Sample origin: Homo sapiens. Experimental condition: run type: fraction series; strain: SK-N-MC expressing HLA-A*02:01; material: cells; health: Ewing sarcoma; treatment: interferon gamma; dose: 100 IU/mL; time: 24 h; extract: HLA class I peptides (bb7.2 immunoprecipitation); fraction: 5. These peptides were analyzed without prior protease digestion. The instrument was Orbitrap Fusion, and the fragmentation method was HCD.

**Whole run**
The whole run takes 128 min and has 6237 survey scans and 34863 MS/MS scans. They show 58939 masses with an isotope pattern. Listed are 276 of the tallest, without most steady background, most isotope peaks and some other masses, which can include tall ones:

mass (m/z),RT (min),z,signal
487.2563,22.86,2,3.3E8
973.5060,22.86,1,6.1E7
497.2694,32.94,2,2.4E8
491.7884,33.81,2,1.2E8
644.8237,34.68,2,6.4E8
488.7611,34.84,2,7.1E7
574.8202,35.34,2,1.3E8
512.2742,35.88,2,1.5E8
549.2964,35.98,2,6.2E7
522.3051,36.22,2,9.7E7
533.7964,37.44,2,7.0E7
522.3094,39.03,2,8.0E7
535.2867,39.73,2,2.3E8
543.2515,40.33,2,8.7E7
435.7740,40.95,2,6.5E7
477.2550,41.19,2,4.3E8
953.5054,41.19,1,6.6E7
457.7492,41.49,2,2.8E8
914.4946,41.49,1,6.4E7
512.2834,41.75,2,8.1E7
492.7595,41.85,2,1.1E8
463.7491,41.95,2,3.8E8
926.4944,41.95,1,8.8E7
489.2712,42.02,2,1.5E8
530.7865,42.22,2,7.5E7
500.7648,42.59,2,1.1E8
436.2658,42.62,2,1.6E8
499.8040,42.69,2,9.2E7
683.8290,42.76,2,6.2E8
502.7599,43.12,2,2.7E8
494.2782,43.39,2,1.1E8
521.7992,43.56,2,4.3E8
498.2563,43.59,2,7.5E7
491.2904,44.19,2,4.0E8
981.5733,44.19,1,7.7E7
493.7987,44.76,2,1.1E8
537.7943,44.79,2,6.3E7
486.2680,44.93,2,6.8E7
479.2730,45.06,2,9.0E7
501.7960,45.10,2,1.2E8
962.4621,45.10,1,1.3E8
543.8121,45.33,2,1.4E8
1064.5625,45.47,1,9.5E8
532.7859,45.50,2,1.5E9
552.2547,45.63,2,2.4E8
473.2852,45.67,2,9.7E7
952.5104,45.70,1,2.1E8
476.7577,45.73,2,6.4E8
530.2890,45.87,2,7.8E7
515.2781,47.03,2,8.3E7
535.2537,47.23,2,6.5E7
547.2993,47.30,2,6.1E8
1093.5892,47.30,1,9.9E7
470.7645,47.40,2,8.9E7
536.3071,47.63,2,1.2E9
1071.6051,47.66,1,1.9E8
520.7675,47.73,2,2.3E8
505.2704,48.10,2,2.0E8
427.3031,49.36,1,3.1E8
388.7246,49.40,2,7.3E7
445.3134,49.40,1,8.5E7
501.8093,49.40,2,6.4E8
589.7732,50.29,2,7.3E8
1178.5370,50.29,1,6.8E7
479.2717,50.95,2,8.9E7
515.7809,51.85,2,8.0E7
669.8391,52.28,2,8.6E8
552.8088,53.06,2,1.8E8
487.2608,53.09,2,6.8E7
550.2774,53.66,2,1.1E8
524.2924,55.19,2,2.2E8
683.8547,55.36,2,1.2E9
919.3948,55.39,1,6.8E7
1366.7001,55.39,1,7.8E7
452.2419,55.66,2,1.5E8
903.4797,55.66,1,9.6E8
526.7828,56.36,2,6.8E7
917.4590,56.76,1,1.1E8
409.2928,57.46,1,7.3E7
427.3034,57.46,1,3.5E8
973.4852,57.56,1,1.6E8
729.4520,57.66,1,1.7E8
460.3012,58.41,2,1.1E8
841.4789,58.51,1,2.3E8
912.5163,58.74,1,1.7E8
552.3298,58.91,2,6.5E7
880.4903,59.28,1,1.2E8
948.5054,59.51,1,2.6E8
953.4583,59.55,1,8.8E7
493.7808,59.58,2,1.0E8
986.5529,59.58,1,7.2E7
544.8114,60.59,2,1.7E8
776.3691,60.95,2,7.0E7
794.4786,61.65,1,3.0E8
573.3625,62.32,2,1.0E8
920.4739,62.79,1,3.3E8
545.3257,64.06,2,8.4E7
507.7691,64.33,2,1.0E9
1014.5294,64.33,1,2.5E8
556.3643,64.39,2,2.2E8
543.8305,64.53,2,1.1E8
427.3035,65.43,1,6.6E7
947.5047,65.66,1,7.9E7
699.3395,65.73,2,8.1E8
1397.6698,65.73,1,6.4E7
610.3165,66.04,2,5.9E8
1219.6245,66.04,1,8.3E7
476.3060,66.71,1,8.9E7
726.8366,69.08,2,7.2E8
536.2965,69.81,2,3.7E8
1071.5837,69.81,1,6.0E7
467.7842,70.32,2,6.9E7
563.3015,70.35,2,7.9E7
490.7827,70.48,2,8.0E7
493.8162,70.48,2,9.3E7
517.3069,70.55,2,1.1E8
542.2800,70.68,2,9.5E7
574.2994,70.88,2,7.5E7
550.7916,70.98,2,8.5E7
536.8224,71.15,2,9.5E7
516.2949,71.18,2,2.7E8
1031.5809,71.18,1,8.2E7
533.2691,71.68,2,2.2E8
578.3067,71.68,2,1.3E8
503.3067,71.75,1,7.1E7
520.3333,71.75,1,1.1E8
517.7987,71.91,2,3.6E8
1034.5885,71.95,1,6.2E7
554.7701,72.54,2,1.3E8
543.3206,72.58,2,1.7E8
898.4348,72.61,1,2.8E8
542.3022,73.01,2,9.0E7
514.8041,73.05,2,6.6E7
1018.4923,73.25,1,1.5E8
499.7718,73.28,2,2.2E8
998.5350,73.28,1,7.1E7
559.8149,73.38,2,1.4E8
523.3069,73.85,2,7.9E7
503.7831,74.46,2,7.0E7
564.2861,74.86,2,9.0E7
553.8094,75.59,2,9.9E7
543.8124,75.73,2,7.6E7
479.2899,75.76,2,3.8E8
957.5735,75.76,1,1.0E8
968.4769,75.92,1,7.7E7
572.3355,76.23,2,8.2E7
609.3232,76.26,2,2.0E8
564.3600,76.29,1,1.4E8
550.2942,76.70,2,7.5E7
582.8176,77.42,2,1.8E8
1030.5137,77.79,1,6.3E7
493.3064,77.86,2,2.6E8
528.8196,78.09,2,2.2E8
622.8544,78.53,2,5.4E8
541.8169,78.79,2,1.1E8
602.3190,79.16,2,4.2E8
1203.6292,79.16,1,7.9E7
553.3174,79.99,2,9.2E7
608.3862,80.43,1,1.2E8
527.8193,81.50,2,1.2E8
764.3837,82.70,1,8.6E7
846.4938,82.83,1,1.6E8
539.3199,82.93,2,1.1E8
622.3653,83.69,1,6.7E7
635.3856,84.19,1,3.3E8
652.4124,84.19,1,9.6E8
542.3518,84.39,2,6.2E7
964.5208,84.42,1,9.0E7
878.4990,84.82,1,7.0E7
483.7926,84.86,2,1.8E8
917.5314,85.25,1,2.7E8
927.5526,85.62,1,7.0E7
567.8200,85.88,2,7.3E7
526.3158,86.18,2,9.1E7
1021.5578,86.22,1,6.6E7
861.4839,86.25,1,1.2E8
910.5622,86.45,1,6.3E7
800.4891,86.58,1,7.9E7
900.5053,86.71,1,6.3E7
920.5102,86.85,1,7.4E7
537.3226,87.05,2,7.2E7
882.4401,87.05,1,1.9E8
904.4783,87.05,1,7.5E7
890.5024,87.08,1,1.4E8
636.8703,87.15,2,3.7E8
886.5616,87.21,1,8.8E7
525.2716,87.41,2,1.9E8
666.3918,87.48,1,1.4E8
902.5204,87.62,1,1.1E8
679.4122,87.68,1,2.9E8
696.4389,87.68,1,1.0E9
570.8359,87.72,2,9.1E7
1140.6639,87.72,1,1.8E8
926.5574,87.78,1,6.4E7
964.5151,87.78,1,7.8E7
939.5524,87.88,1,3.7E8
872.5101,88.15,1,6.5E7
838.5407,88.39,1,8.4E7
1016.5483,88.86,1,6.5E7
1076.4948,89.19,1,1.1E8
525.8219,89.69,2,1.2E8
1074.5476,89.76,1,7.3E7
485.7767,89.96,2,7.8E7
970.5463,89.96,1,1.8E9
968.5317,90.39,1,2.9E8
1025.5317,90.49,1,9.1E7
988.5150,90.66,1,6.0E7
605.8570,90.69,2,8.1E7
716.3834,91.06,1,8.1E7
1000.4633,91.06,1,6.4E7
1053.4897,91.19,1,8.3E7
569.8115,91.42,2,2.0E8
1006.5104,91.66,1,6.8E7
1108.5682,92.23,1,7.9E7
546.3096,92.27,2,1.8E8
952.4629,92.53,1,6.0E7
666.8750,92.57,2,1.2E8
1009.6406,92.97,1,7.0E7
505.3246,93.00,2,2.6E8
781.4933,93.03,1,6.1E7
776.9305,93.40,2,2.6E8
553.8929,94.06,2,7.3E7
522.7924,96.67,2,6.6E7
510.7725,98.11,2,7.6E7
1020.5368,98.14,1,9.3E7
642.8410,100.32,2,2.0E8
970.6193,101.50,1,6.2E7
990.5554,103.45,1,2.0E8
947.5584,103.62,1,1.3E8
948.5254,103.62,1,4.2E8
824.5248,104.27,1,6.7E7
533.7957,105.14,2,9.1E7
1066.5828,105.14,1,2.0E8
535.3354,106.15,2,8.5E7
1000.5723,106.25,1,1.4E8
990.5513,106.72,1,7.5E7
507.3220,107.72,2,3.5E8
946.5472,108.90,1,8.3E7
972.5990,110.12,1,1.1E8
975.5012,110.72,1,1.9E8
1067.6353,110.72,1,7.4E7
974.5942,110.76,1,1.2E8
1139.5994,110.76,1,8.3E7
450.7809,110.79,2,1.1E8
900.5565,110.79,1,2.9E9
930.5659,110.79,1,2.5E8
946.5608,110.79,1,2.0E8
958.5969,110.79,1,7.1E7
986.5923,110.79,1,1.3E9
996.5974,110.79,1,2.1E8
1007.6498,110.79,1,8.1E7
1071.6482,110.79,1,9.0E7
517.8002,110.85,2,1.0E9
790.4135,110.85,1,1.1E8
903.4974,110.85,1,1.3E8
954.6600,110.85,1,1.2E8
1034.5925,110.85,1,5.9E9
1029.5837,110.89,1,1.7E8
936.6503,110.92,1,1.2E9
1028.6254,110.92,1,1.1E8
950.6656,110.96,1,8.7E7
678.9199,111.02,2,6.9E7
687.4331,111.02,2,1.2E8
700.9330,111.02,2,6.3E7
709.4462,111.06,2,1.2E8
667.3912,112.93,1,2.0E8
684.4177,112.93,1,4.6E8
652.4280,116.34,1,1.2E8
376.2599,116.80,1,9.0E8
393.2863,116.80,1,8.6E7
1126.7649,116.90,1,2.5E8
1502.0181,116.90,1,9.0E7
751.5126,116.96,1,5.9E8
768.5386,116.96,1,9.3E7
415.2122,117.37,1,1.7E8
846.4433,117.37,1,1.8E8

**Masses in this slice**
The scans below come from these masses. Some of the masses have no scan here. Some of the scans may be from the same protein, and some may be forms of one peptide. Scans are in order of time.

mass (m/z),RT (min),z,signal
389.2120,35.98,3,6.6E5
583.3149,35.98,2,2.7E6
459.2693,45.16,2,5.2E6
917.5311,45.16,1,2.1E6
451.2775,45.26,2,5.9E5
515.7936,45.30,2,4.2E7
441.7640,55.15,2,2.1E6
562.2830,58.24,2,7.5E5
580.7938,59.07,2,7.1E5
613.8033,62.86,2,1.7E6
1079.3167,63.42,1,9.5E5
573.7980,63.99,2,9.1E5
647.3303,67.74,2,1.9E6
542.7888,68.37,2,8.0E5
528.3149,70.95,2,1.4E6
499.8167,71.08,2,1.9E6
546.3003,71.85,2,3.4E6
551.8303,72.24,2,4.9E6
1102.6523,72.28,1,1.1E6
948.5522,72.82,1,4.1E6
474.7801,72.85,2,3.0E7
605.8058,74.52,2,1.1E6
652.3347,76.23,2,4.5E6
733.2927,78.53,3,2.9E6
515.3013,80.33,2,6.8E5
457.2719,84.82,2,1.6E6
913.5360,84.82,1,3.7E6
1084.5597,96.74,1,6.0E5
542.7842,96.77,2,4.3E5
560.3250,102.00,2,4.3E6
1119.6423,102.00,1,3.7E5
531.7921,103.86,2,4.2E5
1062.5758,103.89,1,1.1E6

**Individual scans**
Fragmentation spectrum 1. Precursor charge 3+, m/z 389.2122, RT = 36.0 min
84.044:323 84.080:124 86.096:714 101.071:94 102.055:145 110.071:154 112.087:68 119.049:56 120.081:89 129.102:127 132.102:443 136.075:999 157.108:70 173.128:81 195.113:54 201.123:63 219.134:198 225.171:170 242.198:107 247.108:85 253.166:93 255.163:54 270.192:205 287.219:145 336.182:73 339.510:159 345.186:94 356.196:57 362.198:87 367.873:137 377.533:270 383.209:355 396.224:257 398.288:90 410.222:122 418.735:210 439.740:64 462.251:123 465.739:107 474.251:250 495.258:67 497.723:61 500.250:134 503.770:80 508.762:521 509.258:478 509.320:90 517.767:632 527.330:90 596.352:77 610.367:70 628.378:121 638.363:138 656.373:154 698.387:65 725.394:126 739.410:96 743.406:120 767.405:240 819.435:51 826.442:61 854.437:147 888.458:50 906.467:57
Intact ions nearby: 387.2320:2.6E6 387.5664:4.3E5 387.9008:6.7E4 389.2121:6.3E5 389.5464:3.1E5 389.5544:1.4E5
Annotation:
immonium E-H2O: 84.044
immonium K-NH3: 84.080
immonium L/I: 86.096
immonium Q: 101.071
immonium E: 102.055
immonium R-NH3: 112.087
y1: 132.102
immonium Y: 136.075
y2-H2O: 201.123
y2: 219.134
a2: 242.198
b2-NH3: 253.166
b4-H2O 2+: 255.163
b2: 270.192
p-H2O 3+: 383.209
b3: 398.288
b6 2+: 410.222
b7-NH3 2+: 465.739
b7 2+: 474.251
b8-H2O 2+: 508.762
b8-NH3 2+: 509.258
b4-H2O: 509.320
b8 2+: 517.767
b4: 527.330
a5: 628.378
b5-H2O: 638.363
b5: 656.373
b6: 819.435
Putative peptide: RLKEEYQSL (99%)

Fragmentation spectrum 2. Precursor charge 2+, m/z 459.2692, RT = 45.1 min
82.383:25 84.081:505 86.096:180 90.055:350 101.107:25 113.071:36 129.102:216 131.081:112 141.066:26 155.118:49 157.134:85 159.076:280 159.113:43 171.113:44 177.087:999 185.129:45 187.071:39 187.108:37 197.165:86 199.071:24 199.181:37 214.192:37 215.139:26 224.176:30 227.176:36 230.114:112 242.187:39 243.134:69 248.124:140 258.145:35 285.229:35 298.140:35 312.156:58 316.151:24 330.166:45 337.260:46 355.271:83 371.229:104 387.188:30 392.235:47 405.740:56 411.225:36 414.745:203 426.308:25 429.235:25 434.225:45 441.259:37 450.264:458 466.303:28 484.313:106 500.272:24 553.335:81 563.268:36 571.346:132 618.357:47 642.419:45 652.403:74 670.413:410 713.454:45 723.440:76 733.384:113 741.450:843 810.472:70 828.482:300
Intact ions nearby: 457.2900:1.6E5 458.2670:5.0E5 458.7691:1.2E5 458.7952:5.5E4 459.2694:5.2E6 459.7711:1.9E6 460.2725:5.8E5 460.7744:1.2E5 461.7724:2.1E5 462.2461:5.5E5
Annotation:
immonium K-NH3: 84.081
immonium L/I: 86.096
y1: 90.055
a1: 101.107
y2-H2O: 159.076
internal SV-CO: 159.113
internal VA: 171.113
y2: 177.087
internal SV: 187.108
internal LL-CO: 199.181
a2: 214.192
internal LE-CO: 215.139
b2-H2O: 224.176
internal LL: 227.176
y3-H2O: 230.114
b2: 242.187
internal LE: 243.134
y3: 248.124
internal SVA: 258.145
internal ESV-H2O: 298.140
internal LES-H2O: 312.156
internal ESV: 316.151
internal LES: 330.166
b3-H2O: 337.260
b3: 355.271
b7 2+: 371.229
internal ESVA: 387.188
b8-H2O 2+: 405.740
b8 2+: 414.745
internal LESV: 429.235
y5: 434.225
p-H2O 2+: 450.264
b4-H2O: 466.303
b4: 484.313
b5-H2O: 553.335
y6: 563.268
b5: 571.346
a6: 642.419
b6-H2O: 652.403
b6: 670.413
a7: 713.454
b7-H2O: 723.440
b7: 741.450
b8-H2O: 810.472
b8: 828.482
Putative peptide: KLLESVASA (99%)

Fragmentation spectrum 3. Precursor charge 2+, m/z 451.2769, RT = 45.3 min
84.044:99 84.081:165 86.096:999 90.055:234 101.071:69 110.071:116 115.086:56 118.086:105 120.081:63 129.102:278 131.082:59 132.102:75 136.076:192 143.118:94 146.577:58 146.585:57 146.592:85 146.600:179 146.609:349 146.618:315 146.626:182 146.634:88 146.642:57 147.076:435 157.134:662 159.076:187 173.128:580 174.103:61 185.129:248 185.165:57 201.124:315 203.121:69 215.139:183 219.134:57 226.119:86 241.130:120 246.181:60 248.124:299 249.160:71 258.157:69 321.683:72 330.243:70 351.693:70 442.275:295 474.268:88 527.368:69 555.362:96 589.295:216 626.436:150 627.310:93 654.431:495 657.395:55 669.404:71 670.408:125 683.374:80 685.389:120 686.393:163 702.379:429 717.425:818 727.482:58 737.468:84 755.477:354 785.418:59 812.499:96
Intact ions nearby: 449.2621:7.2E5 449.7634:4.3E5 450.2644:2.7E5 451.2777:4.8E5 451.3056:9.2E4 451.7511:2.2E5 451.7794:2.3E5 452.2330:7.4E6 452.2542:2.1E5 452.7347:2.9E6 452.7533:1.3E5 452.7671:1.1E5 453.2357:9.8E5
Annotation:
immonium L/I: 86.096
y1: 90.055
internal TG-CO: 131.082
y2: 147.076
a2: 157.134
internal TG: 159.076
b2: 185.129
internal IT: 215.139
y3: 248.124
internal TR: 258.157
b4: 442.275
a5: 527.368
b5: 555.362
a6: 626.436
b6: 654.431
y7: 717.425
a7: 727.482
b7-H2O: 737.468
b7: 755.477
b8: 812.499
Putative peptide: AITRLVTGA (99%)
Further peaks fit a co-eluting peptide: SLLDGGNKV, charge 2, m/z 451.75; its peaks: y1 118.086, b2 201.124, y2 246.181, y5 474.268, y6 589.295, y7 702.379, b8 785.418

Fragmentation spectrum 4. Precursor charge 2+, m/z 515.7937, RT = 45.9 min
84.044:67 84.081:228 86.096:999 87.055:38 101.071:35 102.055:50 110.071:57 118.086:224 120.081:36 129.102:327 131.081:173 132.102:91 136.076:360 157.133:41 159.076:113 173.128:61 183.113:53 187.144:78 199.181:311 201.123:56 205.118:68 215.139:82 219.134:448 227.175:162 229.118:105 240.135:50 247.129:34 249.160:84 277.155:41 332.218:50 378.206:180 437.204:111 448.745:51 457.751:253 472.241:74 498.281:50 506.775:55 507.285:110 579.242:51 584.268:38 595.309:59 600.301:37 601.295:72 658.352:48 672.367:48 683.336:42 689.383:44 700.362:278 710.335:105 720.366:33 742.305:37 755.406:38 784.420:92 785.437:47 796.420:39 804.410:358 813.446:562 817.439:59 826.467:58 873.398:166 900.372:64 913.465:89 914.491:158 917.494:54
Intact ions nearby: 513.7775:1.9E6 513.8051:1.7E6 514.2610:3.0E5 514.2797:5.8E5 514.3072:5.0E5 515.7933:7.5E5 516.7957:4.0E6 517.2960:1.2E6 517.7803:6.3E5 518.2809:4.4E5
Annotation:
immonium E-H2O: 84.044
immonium K-NH3: 84.081
immonium L/I: 86.096
immonium Q: 101.071
immonium E: 102.055
y1: 118.086
a2: 199.181
y2: 205.118
b2: 227.175
internal DEKV: 472.241
p-NH3 2+: 507.285
y6: 689.383
y7: 804.410
b7: 826.467
y8: 917.494
Putative peptide: LLDEKVQSV (75%) / ILDKNLESV (20%)
Further peaks fit a co-eluting peptide: SAYDGKDYI, charge 2, m/z 516.24; its peaks: y1 132.102, b2 159.076, y5 595.309, y6 710.335, y7 873.398, b8 900.372

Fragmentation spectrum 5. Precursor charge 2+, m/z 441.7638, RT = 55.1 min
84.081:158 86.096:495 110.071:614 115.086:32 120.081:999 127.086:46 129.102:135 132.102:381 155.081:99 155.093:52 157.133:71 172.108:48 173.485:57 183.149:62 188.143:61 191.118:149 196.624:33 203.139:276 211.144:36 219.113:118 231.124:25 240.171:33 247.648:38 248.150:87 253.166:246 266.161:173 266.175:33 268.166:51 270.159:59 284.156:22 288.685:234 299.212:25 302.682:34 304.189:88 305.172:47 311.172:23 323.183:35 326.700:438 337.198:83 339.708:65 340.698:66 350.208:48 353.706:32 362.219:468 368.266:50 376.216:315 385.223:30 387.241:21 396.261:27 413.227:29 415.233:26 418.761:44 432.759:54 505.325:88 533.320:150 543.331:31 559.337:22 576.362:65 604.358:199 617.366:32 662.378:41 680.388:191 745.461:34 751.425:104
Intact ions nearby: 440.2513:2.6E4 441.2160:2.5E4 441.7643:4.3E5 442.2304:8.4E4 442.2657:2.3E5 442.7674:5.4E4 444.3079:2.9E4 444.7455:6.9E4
Annotation: no assignments
Putative peptide: unassigned

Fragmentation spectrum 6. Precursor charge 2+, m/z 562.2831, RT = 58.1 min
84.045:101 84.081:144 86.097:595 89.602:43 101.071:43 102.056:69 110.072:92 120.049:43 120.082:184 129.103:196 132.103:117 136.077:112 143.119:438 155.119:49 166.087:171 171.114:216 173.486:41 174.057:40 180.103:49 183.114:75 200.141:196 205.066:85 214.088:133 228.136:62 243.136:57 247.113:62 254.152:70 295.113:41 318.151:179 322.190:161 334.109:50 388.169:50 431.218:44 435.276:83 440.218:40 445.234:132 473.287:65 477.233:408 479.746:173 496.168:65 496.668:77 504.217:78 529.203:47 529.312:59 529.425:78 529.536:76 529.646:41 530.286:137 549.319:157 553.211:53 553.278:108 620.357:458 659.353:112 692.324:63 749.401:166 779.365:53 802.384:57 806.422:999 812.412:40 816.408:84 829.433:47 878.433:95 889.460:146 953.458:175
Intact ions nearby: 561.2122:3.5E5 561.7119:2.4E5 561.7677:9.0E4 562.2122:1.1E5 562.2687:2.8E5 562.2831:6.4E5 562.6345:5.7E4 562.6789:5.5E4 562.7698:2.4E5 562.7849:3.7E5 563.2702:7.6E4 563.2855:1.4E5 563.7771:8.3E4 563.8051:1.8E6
Annotation:
immonium E-H2O: 84.045
immonium L/I: 86.097
immonium E: 102.056
immonium F: 120.082
a2: 143.119
y1: 166.087
b2: 171.114
internal NI-CO: 200.141
internal M[Oxidation]G: 205.066
internal NI: 228.136
b3-CH4SO: 254.152
b3: 318.151
y2: 322.190
internal M[Oxidation]GE: 334.109
y3: 435.276
b5-CH4SO: 440.218
y8-CH4SO 2+: 445.234
y8 2+: 477.233
b9 2+: 479.746
b5: 504.217
p-CH4SO 2+: 530.286
y4: 549.319
p-H2O 2+: 553.278
y5: 620.357
y6: 749.401
b8: 802.384
y7: 806.422
y8-CH4SO: 889.460
y8: 953.458
Putative peptide: GLM[Oxidation]GEANIRF (99%)

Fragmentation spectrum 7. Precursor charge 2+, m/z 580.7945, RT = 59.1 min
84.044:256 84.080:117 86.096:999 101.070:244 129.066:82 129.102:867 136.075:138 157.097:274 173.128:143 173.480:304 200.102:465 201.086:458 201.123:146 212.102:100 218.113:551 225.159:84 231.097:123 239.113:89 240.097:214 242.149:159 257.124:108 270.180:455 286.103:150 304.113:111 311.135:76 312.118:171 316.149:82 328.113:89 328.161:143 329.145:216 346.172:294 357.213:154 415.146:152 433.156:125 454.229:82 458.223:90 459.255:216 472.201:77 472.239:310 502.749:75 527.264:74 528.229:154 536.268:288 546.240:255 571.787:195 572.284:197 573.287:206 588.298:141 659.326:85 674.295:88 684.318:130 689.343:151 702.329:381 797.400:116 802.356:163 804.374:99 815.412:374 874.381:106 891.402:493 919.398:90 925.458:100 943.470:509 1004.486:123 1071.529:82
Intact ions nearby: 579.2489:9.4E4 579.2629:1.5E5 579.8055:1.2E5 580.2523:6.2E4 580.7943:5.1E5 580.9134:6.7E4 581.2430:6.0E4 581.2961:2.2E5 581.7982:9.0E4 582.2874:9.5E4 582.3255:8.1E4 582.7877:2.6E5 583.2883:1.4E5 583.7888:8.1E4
Annotation:
immonium E-H2O: 84.044
immonium L/I: 86.096
immonium Q: 101.070
a2: 129.102
b2: 157.097
internal IS-CO: 173.128
y2-H2O: 200.102
y2-NH3: 201.086
internal IS: 201.123
y2: 218.113
internal TE: 231.097
internal LQ: 242.149
internal QQ: 257.124
b3: 270.180
internal SDT-H2O: 286.103
internal SDT: 304.113
internal ISD: 316.149
y3-H2O: 328.161
y3-NH3: 329.145
y3: 346.172
b4: 357.213
internal SDTE: 433.156
b5-H2O: 454.229
y4: 459.255
b5: 472.239
p-H2O 2+: 571.787
p-NH3 2+: 572.284
b6: 573.287
y5: 588.298
b7-H2O: 684.318
y6: 689.343
b7: 702.329
b8-H2O: 797.400
y7: 804.374
b8: 815.412
y8-NH3: 874.381
y8: 891.402
b9-H2O: 925.458
b9: 943.470
y9: 1004.486
b10: 1071.529
Putative peptide: GVISDTELQQA (99%)

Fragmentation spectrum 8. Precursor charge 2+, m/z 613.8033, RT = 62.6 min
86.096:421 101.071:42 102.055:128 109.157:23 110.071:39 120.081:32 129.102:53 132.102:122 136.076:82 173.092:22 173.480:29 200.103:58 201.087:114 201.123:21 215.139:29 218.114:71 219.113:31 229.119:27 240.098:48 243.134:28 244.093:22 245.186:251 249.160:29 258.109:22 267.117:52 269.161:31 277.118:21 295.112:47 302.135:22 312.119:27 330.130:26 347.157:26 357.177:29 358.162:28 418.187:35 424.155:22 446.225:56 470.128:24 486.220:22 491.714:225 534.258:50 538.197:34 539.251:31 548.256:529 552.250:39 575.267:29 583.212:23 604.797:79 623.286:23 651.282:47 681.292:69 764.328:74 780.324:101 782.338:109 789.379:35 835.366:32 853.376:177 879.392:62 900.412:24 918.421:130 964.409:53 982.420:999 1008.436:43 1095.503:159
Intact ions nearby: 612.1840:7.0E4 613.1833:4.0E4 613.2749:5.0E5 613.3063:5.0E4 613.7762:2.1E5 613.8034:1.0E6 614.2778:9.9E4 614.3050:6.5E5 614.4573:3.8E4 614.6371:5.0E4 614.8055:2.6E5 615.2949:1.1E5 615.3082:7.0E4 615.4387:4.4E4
Annotation:
immonium L/I: 86.096
immonium E: 102.055
immonium F: 120.081
y1: 132.102
internal TA: 173.092
internal AE: 201.087
internal EL-CO: 215.139
internal EL: 243.134
y2: 245.186
internal M[Oxidation]F-CO: 267.117
internal FE: 277.118
internal M[Oxidation]F: 295.112
internal ETA: 302.135
b7-H2O 2+: 418.187
internal M[Oxidation]FE: 424.155
b8 2+: 491.714
b9-H2O 2+: 539.251
b9 2+: 548.256
b4: 552.250
p-H2O 2+: 604.797
b5: 681.292
b6-H2O: 764.328
b6: 782.338
b7-CH4SO: 789.379
b7-H2O: 835.366
b7: 853.376
b8-CH4SO: 918.421
b8-H2O: 964.409
b8: 982.420
b9: 1095.503
Putative peptide: KM[Oxidation]FEETAELL (99%)

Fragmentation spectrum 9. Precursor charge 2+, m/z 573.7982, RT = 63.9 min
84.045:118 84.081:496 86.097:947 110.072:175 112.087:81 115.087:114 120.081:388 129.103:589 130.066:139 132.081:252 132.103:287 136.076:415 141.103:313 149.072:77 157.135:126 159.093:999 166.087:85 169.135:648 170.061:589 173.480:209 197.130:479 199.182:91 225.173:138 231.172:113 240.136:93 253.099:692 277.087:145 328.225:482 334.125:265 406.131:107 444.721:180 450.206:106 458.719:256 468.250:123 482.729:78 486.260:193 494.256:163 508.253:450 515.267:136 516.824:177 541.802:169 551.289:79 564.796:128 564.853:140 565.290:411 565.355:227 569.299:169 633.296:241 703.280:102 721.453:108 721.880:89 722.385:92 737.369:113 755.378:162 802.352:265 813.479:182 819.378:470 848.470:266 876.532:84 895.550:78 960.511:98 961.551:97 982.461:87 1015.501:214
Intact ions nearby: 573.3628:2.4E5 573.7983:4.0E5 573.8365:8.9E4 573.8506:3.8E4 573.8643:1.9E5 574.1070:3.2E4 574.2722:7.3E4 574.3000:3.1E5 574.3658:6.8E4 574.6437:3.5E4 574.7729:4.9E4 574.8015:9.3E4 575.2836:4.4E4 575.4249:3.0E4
Annotation:
immonium E-H2O: 84.045
immonium K-NH3: 84.081
immonium L/I: 86.097
y1: 132.103
immonium W: 159.093
y2: 231.172
y3: 328.225
b2: 334.125
internal M[Oxidation]EE: 406.131
b7-NH3 2+: 450.206
b7 2+: 458.719
internal EEKV: 486.260
b8 2+: 508.253
p-CH4SO 2+: 541.802
p-H2O 2+: 564.796
p-NH3 2+: 565.290
b5-NH3: 703.280
b6-CH4SO: 755.378
b6-NH3: 802.352
y7: 813.479
b6: 819.378
y8: 960.511
b8: 1015.501
Putative peptide: WM[Oxidation]EEKVPVI (99%)

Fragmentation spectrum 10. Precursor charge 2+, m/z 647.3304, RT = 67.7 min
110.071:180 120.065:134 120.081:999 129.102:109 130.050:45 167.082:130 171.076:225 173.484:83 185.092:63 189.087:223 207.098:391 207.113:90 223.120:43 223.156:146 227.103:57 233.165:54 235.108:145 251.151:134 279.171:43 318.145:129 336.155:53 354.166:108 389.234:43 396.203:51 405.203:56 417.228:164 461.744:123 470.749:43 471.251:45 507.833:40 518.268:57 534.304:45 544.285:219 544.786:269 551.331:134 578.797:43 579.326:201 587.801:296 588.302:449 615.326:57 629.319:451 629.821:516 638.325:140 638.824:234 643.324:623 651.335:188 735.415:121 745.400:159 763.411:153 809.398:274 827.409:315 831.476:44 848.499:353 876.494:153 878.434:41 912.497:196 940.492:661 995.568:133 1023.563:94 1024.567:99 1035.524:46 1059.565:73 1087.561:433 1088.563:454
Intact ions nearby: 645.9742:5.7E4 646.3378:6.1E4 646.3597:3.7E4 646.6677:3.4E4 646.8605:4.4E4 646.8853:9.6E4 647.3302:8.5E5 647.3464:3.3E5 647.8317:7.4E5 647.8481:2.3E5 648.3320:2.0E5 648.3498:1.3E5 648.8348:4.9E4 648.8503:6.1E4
Annotation:
y1: 120.065
immonium F: 120.081
internal PS-H2O: 167.082
internal PS: 185.092
y2-H2O: 189.087
y2: 207.098
internal FS-CO: 207.113
internal PE: 227.103
internal FS: 235.108
y3-H2O: 336.155
y3: 354.166
a3: 389.234
b7-H2O 2+: 405.203
b3: 417.228
b8-H2O 2+: 461.744
b8 2+: 470.749
b8 2+ isotope: 471.251
b9 2+: 544.285
b9 2+ isotope: 544.786
b10-H2O 2+: 578.797
b5-CH4SO: 579.326
b10 2+: 587.801
a5: 615.326
p-H2O 2+: 638.325
b5: 643.324
y6: 651.335
b7-CH4SO: 763.411
b7-H2O: 809.398
b7: 827.409
b8-CH4SO: 876.494
a8: 912.497
b8: 940.492
b9-CH4SO: 1023.563
b9-CH4SO isotope: 1024.567
a9: 1059.565
b9: 1087.561
b9 isotope: 1088.563
Putative peptide: RM[Oxidation]LPEPSLFST (99%)

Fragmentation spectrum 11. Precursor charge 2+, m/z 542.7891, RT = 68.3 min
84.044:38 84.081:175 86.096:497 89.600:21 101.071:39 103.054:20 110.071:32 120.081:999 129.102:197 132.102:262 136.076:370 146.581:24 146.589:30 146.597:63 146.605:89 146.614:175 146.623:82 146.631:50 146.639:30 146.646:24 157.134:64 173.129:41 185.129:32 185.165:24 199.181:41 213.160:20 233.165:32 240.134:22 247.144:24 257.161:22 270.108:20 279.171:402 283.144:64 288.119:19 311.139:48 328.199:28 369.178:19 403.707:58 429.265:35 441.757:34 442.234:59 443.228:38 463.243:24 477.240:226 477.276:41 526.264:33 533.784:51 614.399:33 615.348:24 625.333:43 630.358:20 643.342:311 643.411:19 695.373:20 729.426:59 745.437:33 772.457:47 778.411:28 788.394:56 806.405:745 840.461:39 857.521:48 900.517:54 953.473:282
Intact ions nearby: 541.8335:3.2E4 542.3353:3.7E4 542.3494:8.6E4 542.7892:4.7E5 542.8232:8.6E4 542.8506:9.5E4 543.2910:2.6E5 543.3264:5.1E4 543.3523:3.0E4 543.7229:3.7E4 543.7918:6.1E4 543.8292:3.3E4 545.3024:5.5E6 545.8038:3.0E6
Annotation:
immonium Q-NH3: 84.044
immonium K-NH3: 84.081
immonium L/I: 86.096
immonium Q: 101.071
immonium F: 120.081
y1: 132.102
immonium Y: 136.076
b2-NH3: 240.134
b2: 257.161
internal ADT-H2O: 270.108
y2: 279.171
internal YF-CO: 283.144
internal ADT: 288.119
internal YF: 311.139
b3: 328.199
b7 2+: 403.707
y3: 442.234
b4: 443.228
b8 2+: 477.240
b5-H2O: 526.264
p-H2O 2+: 533.784
a6: 615.348
b6-H2O: 625.333
b6: 643.342
a7: 778.411
b7-H2O: 788.394
b7: 806.405
b8: 953.473
Putative peptide: KQADTVYFL (99%)
Further peaks fit a co-eluting peptide: ALQEERLLL, charge 2, m/z 542.82; its peaks: b2 185.129, y5 643.411, y6 772.457, b7 840.461, y7 900.517

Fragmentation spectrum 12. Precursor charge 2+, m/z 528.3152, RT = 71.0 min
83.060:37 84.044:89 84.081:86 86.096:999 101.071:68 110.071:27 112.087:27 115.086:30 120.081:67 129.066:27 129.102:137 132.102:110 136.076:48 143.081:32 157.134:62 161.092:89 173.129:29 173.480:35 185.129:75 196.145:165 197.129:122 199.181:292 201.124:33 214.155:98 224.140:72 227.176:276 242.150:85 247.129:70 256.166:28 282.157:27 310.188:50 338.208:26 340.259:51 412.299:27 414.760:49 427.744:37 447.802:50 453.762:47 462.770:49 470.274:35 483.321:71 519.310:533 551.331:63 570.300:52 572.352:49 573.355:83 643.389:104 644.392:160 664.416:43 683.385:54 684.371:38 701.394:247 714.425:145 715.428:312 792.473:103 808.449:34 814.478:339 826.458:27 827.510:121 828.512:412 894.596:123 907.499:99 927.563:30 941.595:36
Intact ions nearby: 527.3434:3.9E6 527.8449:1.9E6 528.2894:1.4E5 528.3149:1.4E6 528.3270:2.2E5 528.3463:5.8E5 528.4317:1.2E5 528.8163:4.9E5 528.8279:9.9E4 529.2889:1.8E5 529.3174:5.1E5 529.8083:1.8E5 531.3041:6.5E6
Annotation:
immonium Q-NH3: 84.044
immonium L/I: 86.096
a1: 101.071
immonium R-NH3: 112.087
y1: 132.102
a2: 214.155
b2-H2O: 224.140
b2: 242.150
y2: 247.129
b3-NH3: 338.208
b8-H2O 2+: 453.762
b8 2+: 462.770
p-H2O 2+: 519.310
b5-NH3: 551.331
b6-NH3: 664.416
y6-H2O: 683.385
y6-NH3: 684.371
y6: 701.394
b7-NH3: 792.473
y7: 814.478
b8-NH3: 907.499
y8: 927.563
Putative peptide: QLLGRLQDL (99%)
Further peaks fit a co-eluting peptide: LLLAAARLAAA, charge 2, m/z 527.34; its peaks: y2 161.092, b2 227.176, b3 340.259, y6 572.352, y7 643.389, y8 714.425, y9 827.510

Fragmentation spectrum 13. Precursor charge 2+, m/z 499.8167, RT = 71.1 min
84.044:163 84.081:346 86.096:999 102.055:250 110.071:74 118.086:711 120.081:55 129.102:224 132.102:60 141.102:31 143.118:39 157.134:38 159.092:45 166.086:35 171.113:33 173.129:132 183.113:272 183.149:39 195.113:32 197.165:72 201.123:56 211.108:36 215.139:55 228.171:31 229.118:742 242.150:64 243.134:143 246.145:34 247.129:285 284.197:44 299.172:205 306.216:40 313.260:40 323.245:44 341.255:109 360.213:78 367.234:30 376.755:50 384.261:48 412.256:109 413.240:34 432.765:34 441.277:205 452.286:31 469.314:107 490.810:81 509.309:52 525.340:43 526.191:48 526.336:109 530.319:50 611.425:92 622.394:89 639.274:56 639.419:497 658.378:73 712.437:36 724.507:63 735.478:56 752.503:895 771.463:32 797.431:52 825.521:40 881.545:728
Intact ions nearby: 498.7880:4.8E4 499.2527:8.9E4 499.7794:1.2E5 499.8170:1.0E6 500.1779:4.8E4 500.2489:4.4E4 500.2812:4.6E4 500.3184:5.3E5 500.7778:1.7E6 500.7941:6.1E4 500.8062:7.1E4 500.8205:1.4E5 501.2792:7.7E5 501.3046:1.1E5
Annotation:
immonium E-H2O: 84.044
immonium K-NH3: 84.081
immonium L/I: 86.096
immonium E: 102.055
y1: 118.086
internal GL-CO: 143.118
internal GL: 171.113
internal IE-CO: 215.139
b2: 228.171
y2-H2O: 229.118
internal LQ: 242.150
internal IE: 243.134
y2: 247.129
internal GLI: 284.197
internal LQG: 299.172
a3: 313.260
b3-H2O: 323.245
b3: 341.255
y3: 360.213
b7 2+: 376.755
internal LQGL: 412.256
internal GLIE: 413.240
b8-NH3 2+: 432.765
b8 2+: 441.277
b4-NH3: 452.286
b4: 469.314
p-H2O 2+: 490.810
b5-NH3: 509.309
b5: 526.336
y5: 530.319
a6: 611.425
b6-NH3: 622.394
b6: 639.419
y6: 658.378
a7: 724.507
b7-NH3: 735.478
b7: 752.503
y7: 771.463
b8: 881.545
Putative peptide: KVLQGLIEV (99%)

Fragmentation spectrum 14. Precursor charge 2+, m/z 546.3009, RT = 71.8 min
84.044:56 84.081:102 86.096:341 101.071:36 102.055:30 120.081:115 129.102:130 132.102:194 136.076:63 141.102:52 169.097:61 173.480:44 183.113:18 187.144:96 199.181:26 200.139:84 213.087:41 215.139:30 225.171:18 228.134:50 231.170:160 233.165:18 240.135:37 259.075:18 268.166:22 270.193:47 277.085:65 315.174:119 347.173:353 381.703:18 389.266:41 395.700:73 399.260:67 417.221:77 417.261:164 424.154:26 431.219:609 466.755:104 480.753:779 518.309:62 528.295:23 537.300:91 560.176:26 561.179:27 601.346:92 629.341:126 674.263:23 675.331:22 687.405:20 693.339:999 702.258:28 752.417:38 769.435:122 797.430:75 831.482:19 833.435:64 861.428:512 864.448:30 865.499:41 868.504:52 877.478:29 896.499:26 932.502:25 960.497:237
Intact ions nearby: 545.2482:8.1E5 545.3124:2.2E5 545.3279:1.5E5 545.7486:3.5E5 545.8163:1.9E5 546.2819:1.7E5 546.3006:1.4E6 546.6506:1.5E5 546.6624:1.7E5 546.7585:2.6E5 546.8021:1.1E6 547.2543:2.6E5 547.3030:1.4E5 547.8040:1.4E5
Annotation:
immonium E-H2O: 84.044
immonium L/I: 86.096
immonium E: 102.055
immonium F: 120.081
y1: 132.102
internal PA-CO: 141.102
internal PA: 169.097
y2: 231.170
internal EM[Oxidation]-H2O: 259.075
internal PAV: 268.166
b2: 270.193
internal EM[Oxidation]: 277.085
b5 2+: 347.173
a3: 389.266
b6 2+: 395.700
y4: 399.260
b3: 417.261
internal FEM[Oxidation]: 424.154
b7 2+: 431.219
b8 2+: 480.753
b4-H2O: 528.295
p-H2O 2+: 537.300
b5-CH4SO: 629.341
b5: 693.339
b7-CH4SO: 797.430
a7: 833.435
b7: 861.428
b8-CH4SO: 896.499
a8: 932.502
b8: 960.497
Putative peptide: RLFEM[Oxidation]PAVL (99%)

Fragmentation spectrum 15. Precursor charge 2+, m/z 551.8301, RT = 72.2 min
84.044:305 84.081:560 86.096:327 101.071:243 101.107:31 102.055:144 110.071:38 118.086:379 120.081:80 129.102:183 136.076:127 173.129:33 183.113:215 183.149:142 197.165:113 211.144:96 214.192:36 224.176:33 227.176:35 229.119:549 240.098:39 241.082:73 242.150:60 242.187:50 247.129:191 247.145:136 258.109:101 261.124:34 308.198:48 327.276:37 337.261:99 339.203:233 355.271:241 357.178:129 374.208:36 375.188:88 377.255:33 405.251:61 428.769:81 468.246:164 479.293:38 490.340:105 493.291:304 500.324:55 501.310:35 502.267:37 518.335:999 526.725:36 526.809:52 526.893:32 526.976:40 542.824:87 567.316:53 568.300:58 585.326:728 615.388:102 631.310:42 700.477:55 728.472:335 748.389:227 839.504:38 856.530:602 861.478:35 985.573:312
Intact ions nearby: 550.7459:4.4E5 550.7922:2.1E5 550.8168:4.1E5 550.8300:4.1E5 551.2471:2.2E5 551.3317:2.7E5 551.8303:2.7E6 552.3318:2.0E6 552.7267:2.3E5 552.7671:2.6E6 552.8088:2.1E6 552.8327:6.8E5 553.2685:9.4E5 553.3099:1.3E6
Annotation:
immonium E-H2O: 84.044
immonium K-NH3: 84.081
immonium L/I: 86.096
immonium Q: 101.071
a1: 101.107
immonium E: 102.055
y1: 118.086
immonium Y: 136.076
internal PL-CO: 183.149
internal PL: 211.144
a2: 214.192
b2-H2O: 224.176
internal LL: 227.176
y2-H2O: 229.119
internal QE-H2O: 240.098
internal LQ: 242.150
b2: 242.187
y2: 247.129
internal QE: 258.109
internal YP: 261.124
b5 2+: 308.198
a3: 327.276
b3-H2O: 337.261
internal PLQ: 339.203
b3: 355.271
y3-H2O: 357.178
internal LYP: 374.208
y3: 375.188
b7 2+: 428.769
internal PLQE: 468.246
a4: 490.340
b8 2+: 493.291
b4-H2O: 500.324
b4-NH3: 501.310
internal YPLQ: 502.267
b4: 518.335
p-H2O 2+: 542.824
y5-H2O: 567.316
y5-NH3: 568.300
y5: 585.326
b5: 615.388
a6: 700.477
b6: 728.472
y6: 748.389
b7-NH3: 839.504
b7: 856.530
y7: 861.478
b8: 985.573
Putative peptide: KLLYPLQEV (99%)

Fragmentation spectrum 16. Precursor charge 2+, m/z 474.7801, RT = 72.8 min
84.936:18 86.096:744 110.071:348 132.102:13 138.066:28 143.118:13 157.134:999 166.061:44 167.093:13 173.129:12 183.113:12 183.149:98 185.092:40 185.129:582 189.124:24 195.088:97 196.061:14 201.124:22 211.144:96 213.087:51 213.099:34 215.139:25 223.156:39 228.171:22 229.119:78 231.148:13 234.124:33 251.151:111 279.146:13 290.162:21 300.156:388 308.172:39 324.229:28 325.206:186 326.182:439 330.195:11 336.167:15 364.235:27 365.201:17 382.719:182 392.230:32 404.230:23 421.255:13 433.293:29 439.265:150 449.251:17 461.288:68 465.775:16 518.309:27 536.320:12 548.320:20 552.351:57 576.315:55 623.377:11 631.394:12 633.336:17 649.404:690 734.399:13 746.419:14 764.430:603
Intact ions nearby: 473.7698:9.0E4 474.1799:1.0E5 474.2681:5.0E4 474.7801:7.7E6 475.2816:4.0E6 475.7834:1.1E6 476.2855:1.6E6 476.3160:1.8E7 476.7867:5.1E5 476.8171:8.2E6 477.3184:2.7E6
Annotation:
immonium L/I: 86.096
immonium H: 110.071
y1: 132.102
a2: 157.134
internal HG-CO: 167.093
internal PI-CO: 183.149
internal DP-CO: 185.092
b2: 185.129
y2: 189.124
internal HG: 195.088
internal LD-CO: 201.124
internal PI: 211.144
internal DP: 213.087
internal IH-CO: 223.156
internal LD: 229.119
internal IH: 251.151
b3: 300.156
y3-H2O: 308.172
internal PII: 324.229
y6 2+: 325.206
y3: 326.182
internal IIH: 364.235
y7 2+: 382.719
y4-H2O: 421.255
y4: 439.265
internal PIIH: 461.288
p-H2O 2+: 465.775
internal PIIHG: 518.309
y5: 552.351
b6: 623.377
y6: 649.404
y7-H2O: 746.419
y7: 764.430
Putative peptide: ALDPIIHGL (99%)

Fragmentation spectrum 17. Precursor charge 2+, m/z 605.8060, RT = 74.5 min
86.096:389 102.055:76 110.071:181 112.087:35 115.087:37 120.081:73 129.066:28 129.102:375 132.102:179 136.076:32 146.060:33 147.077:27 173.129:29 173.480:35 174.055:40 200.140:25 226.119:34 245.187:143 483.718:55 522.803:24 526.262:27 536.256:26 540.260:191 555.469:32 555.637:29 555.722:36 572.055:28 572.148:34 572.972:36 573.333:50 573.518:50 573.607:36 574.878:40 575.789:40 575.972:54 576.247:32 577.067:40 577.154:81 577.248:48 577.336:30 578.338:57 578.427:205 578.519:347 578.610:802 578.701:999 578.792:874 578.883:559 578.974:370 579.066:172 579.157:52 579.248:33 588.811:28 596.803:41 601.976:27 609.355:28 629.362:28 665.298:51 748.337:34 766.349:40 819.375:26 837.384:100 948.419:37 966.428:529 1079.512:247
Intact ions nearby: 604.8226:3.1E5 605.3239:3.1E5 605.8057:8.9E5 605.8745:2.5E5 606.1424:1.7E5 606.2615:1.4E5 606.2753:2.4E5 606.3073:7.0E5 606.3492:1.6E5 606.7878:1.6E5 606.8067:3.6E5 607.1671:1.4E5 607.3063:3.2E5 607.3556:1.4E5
Against scan 8, this peptide measures about 15.99 Da lighter. Recurring here: that scan's y1 and y2. Shifted by that mass: that scan's b4 to 536.256, b5 to 665.298, b6 to 766.349, b7 to 837.384, b8 to 966.428.
Annotation:
immonium L/I: 86.096
immonium E: 102.055
immonium F: 120.081
y1: 132.102
y2: 245.187
b8 2+: 483.718
b4: 536.256
b9 2+: 540.260
p-H2O 2+: 596.803
b5: 665.298
b6-H2O: 748.337
b6: 766.349
b7-H2O: 819.375
b7: 837.384
b8-H2O: 948.419
b8: 966.428
b9: 1079.512
Putative peptide: KMFEETAELL (99%)

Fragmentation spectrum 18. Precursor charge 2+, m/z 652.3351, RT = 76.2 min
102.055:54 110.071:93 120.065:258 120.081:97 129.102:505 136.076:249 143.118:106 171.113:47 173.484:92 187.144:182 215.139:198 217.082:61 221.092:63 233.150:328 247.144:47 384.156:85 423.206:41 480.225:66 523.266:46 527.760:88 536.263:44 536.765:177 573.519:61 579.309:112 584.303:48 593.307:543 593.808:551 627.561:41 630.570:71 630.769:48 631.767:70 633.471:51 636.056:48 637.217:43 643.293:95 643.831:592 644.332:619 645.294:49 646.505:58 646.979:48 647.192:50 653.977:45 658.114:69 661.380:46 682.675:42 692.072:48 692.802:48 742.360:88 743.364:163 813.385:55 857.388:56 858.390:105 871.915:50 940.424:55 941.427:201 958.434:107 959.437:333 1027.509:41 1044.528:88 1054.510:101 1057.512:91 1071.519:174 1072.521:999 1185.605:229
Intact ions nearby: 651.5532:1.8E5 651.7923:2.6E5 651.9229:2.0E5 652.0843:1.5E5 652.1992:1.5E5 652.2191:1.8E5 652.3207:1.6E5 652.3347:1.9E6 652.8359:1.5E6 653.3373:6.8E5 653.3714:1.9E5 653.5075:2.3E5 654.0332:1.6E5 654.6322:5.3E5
Annotation:
y1-H2O: 102.055
y1: 120.065
immonium Y: 136.076
y2-H2O: 215.139
y2: 233.150
internal YGY: 384.156
b3: 423.206
b4: 480.225
b9 2+: 536.263
b5: 643.293
y6: 661.380
b6: 742.360
b7: 857.388
b8-H2O: 940.424
b8: 958.434
y9: 1044.528
b9: 1071.519
Putative peptide: KMYGYVDTLLT (99%)

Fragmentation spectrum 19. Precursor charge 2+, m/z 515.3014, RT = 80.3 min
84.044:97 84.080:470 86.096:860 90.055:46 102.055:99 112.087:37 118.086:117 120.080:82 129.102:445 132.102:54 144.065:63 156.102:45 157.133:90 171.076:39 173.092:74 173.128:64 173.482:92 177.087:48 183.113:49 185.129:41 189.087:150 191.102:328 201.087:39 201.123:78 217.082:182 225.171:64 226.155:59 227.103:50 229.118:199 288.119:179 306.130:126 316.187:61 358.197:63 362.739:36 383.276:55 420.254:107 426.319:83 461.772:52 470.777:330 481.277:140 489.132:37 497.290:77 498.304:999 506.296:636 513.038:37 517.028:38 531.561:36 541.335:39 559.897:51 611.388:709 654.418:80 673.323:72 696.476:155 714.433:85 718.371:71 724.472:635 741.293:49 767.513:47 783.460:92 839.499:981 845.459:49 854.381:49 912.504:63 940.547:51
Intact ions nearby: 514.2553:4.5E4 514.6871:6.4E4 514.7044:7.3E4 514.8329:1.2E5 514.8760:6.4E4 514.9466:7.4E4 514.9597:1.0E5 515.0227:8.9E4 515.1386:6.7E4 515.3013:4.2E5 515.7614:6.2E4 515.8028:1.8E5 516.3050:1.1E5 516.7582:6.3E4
Annotation:
immonium L/I: 86.096
y1: 90.055
immonium R-NH3: 112.087
y2-H2O: 173.092
internal DT-CO: 189.087
y2: 191.102
internal LD-CO: 201.123
internal DT: 217.082
internal LD: 229.118
y3-H2O: 288.119
y3: 306.130
b6 2+: 362.739
b3: 383.276
b7 2+: 420.254
b8-H2O 2+: 461.772
b8 2+: 470.777
b4-NH3: 481.277
b4: 498.304
p-H2O 2+: 506.296
b5: 611.388
a6: 696.476
b6: 724.472
b7: 839.499
b8: 940.547
Putative peptide: RLLDIIDTA (99%)

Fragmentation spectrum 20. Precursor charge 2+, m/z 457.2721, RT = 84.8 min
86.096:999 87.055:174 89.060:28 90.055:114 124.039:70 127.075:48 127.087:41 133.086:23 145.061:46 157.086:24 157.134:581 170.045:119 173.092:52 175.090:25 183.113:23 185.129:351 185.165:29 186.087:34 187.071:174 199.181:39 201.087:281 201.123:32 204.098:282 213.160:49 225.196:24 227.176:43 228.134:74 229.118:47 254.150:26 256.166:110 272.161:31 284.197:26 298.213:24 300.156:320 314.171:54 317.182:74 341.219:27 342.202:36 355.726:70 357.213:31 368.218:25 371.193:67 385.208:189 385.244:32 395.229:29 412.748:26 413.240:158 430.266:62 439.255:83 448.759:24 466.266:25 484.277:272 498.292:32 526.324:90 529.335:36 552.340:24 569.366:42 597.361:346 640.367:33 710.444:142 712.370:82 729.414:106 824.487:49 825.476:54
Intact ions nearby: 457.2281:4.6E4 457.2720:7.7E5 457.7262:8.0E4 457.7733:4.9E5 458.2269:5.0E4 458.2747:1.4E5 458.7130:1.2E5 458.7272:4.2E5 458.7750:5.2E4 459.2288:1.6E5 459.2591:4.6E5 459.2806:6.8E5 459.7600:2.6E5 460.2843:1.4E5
Annotation:
immonium L/I: 86.096
immonium N: 87.055
y1: 90.055
a2: 157.134
internal AE-CO: 173.092
b2: 185.129
internal VL-CO: 185.165
y2-H2O: 186.087
y2-NH3: 187.071
internal LL-CO: 199.181
internal AE: 201.087
internal EV-CO: 201.123
y2: 204.098
internal VL: 213.160
internal LL: 227.176
internal LN: 228.134
internal EV: 229.118
b3: 256.166
y3-NH3: 300.156
internal IAE: 314.171
y3: 317.182
internal LLN: 341.219
internal EVL: 342.202
a4: 357.213
b4: 385.208
y4-NH3: 413.240
y4: 430.266
p-NH3 2+: 448.759
b5-H2O: 466.266
b5: 484.277
y5: 529.335
a6: 569.366
b6: 597.361
y6-H2O: 640.367
b7: 710.444
y7: 729.414
b8: 824.487
y8-NH3: 825.476
Putative peptide: AIAEVLLNA (99%)

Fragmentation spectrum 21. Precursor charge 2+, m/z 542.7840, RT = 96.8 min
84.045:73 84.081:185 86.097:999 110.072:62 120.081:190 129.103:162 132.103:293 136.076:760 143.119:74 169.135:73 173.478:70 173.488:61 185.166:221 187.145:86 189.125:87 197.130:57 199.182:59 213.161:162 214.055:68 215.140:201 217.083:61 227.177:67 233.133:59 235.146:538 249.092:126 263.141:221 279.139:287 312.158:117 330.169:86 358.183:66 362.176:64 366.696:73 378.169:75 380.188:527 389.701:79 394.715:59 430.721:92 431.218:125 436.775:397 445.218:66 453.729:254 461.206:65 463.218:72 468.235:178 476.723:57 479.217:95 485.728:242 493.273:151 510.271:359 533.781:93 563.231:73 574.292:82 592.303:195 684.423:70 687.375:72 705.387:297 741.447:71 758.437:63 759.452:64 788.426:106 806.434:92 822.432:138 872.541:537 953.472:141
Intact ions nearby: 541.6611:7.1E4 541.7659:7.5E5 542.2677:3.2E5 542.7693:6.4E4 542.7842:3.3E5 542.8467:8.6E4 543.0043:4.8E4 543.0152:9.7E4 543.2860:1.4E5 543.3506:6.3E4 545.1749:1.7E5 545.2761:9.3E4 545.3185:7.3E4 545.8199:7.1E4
Annotation:
immonium L/I: 86.097
y1: 132.103
immonium Y: 136.076
internal LL-CO: 199.182
y2-CH4SO: 215.140
internal DT: 217.083
internal LL: 227.177
a2: 235.146
internal TM[Oxidation]: 249.092
b2: 263.141
y2: 279.139
internal DTL-H2O: 312.158
internal DTL: 330.169
y3-H2O: 362.176
b3: 378.169
y3: 380.188
b4-H2O: 461.206
b4: 479.217
y4: 493.273
p-H2O 2+: 533.781
b5-H2O: 574.292
b5: 592.303
b6-H2O: 687.375
b6: 705.387
y7-CH4SO: 758.437
b7-H2O: 788.426
b7: 806.434
y7: 822.432
b8: 953.472
Putative peptide: YVDTLLTM[Oxidation]L (99%)

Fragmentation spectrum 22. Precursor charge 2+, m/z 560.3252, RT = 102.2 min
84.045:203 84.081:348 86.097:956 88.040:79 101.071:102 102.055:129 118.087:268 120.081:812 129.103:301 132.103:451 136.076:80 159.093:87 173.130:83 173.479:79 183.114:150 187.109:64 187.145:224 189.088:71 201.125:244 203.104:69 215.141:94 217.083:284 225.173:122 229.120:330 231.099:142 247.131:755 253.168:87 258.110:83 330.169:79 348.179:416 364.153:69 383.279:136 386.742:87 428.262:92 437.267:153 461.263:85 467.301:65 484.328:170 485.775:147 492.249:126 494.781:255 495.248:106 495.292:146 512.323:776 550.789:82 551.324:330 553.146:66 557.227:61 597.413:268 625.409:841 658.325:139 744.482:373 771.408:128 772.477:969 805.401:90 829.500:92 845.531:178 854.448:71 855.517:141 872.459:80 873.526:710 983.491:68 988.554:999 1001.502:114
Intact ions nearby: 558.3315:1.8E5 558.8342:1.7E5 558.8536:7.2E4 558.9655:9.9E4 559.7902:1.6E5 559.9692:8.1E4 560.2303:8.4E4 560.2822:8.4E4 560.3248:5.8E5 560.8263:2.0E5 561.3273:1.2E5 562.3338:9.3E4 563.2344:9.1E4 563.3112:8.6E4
Annotation:
immonium E-H2O: 84.045
immonium L/I: 86.097
immonium D: 88.040
immonium E: 102.055
immonium F: 120.081
y1: 132.103
internal TD-CO: 189.088
internal TD: 217.083
y2-H2O: 229.120
y2: 247.131
b2-NH3: 253.168
y3-H2O: 330.169
y3: 348.179
internal FTD: 364.153
b3: 383.279
b6 2+: 386.742
b7-H2O 2+: 428.262
b7 2+: 437.267
a4: 484.328
b8-H2O 2+: 485.775
b8 2+: 494.781
y4: 495.248
b4-NH3: 495.292
b4: 512.323
p-H2O 2+: 551.324
a5: 597.413
b5: 625.409
a6: 744.482
b6: 772.477
a7: 845.531
b7-H2O: 855.517
b7: 873.526
b8: 988.554
Putative peptide: RLLELFTDL (99%)
Further peaks fit a co-eluting peptide: TLQEWLTEV, charge 2, m/z 559.79; its peaks: y1 118.087, b2 215.141, y4 461.263, b5 658.325, b6 771.408, b7 872.459, b8 1001.502

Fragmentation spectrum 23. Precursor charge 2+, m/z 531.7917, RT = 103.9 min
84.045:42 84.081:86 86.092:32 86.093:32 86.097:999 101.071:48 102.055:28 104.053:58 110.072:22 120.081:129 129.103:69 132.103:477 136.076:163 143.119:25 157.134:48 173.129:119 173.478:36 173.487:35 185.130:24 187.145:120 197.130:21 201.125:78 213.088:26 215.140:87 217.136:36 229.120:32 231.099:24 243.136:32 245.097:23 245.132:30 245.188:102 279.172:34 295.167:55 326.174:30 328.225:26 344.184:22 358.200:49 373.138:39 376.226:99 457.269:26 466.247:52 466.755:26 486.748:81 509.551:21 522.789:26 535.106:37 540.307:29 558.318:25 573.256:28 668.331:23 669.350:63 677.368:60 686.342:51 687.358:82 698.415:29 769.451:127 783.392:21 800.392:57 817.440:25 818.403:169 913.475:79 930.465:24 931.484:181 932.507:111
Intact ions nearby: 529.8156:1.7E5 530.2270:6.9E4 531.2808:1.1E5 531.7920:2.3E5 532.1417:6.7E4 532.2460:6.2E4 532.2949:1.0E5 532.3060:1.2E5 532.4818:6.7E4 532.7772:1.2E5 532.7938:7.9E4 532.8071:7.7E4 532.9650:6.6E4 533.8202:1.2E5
Annotation:
immonium E-H2O: 84.045
immonium L/I: 86.097
immonium E: 102.055
immonium M: 104.053
y1: 132.103
a2: 187.145
b2-H2O: 197.130
internal ET-H2O: 213.088
b2: 215.140
internal ML-CO: 217.136
internal ET: 231.099
internal LE: 243.136
internal ML: 245.132
y2: 245.188
internal LET-H2O: 326.174
b3: 328.225
internal LET: 344.184
y3: 376.226
b4: 457.269
p-H2O 2+: 522.789
b5-H2O: 540.307
b5: 558.318
b6-H2O: 669.350
b6: 687.358
b7-H2O: 800.392
b7: 818.403
b8-H2O: 913.475
b8: 931.484
Putative peptide: TLLETEMLL (99%)
Further peaks fit a co-eluting peptide: SIQEDLPFL, charge 2, m/z 531.28; its peaks: b2 201.125, y2 279.172, b5 573.256, b6 686.342, b7 783.392, b8 930.465

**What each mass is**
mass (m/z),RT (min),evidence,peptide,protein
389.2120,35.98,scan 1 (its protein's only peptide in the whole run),RLKEEYQSL,UFC1 (rests on one peptide)
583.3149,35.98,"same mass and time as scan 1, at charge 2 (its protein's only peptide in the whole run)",RLKEEYQSL,UFC1 (rests on one peptide)
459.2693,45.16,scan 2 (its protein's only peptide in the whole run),KLLESVASA,RUBCNL (rests on one peptide)
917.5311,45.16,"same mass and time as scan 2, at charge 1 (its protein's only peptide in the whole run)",KLLESVASA,RUBCNL (rests on one peptide)
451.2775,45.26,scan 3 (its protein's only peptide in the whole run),AITRLVTGA,RELA (rests on one peptide)
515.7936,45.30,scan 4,LLDEKVQSV (uncertain),"TSHZ3, if the peptide is right"
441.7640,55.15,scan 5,no label,-
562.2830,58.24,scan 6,GLM[Oxidation]GEANIRF,GTF3C3
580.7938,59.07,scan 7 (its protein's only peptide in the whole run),GVISDTELQQA,PDCD6 (rests on one peptide)
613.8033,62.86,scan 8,KM[Oxidation]FEETAELL,CEP44
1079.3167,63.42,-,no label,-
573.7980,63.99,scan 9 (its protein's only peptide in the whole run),WM[Oxidation]EEKVPVI,RECQL5 (rests on one peptide)
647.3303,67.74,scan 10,RM[Oxidation]LPEPSLFST,TSHZ3
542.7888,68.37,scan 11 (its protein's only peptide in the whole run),KQADTVYFL,CPS1 (rests on one peptide)
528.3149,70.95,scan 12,QLLGRLQDL,INTS1
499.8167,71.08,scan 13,KVLQGLIEV,INTS1
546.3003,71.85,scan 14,RLFEM[Oxidation]PAVL,GTPBP8
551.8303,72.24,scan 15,KLLYPLQEV,GTPBP8
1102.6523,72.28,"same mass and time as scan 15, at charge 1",KLLYPLQEV,GTPBP8
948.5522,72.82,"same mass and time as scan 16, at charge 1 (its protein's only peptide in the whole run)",ALDPIIHGL,PTPRG (rests on one peptide)
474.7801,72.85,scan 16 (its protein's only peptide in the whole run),ALDPIIHGL,PTPRG (rests on one peptide)
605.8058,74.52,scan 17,KMFEETAELL,CEP44
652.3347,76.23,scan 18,KMYGYVDTLLT,GTF3C3
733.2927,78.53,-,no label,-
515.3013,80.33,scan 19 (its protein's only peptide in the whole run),RLLDIIDTA,FAM20B (rests on one peptide)
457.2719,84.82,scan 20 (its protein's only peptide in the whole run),AIAEVLLNA,EHMT2 (rests on one peptide)
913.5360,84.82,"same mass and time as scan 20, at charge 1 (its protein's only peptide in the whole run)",AIAEVLLNA,EHMT2 (rests on one peptide)
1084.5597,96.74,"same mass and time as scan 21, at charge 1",YVDTLLTM[Oxidation]L,GTF3C3
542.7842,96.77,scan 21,YVDTLLTM[Oxidation]L,GTF3C3
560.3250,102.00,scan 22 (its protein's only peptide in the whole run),RLLELFTDL,BROX (rests on one peptide)
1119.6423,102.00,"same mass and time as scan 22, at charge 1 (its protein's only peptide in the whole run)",RLLELFTDL,BROX (rests on one peptide)
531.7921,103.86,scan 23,TLLETEMLL,CEP44
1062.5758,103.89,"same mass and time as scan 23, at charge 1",TLLETEMLL,CEP44

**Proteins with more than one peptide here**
- Scans 6, 18 and 21: 3 peptides of General transcription factor 3C polypeptide 3 (GTF3C3, Q9Y5Q9). These scans cover residues 151-160 and 548-560 of its 886 residues.
- Scans 8, 17 and 23: 2 peptides of Centrosomal protein of 44 kDa (CEP44, Q9C0F1). These scans cover residues 284-292 and 374-383 of its 390 residues.
- Scans 12 and 13: 2 peptides of Integrator complex subunit 1 (INTS1, Q8N201). These scans cover residues 949-957 and 1543-1551 of its 2190 residues.
- Scans 14 and 15: 2 peptides of GTP-binding protein 8 (GTPBP8, Q8N3Z3). These scans cover residues 12-20 and 46-54 of its 284 residues.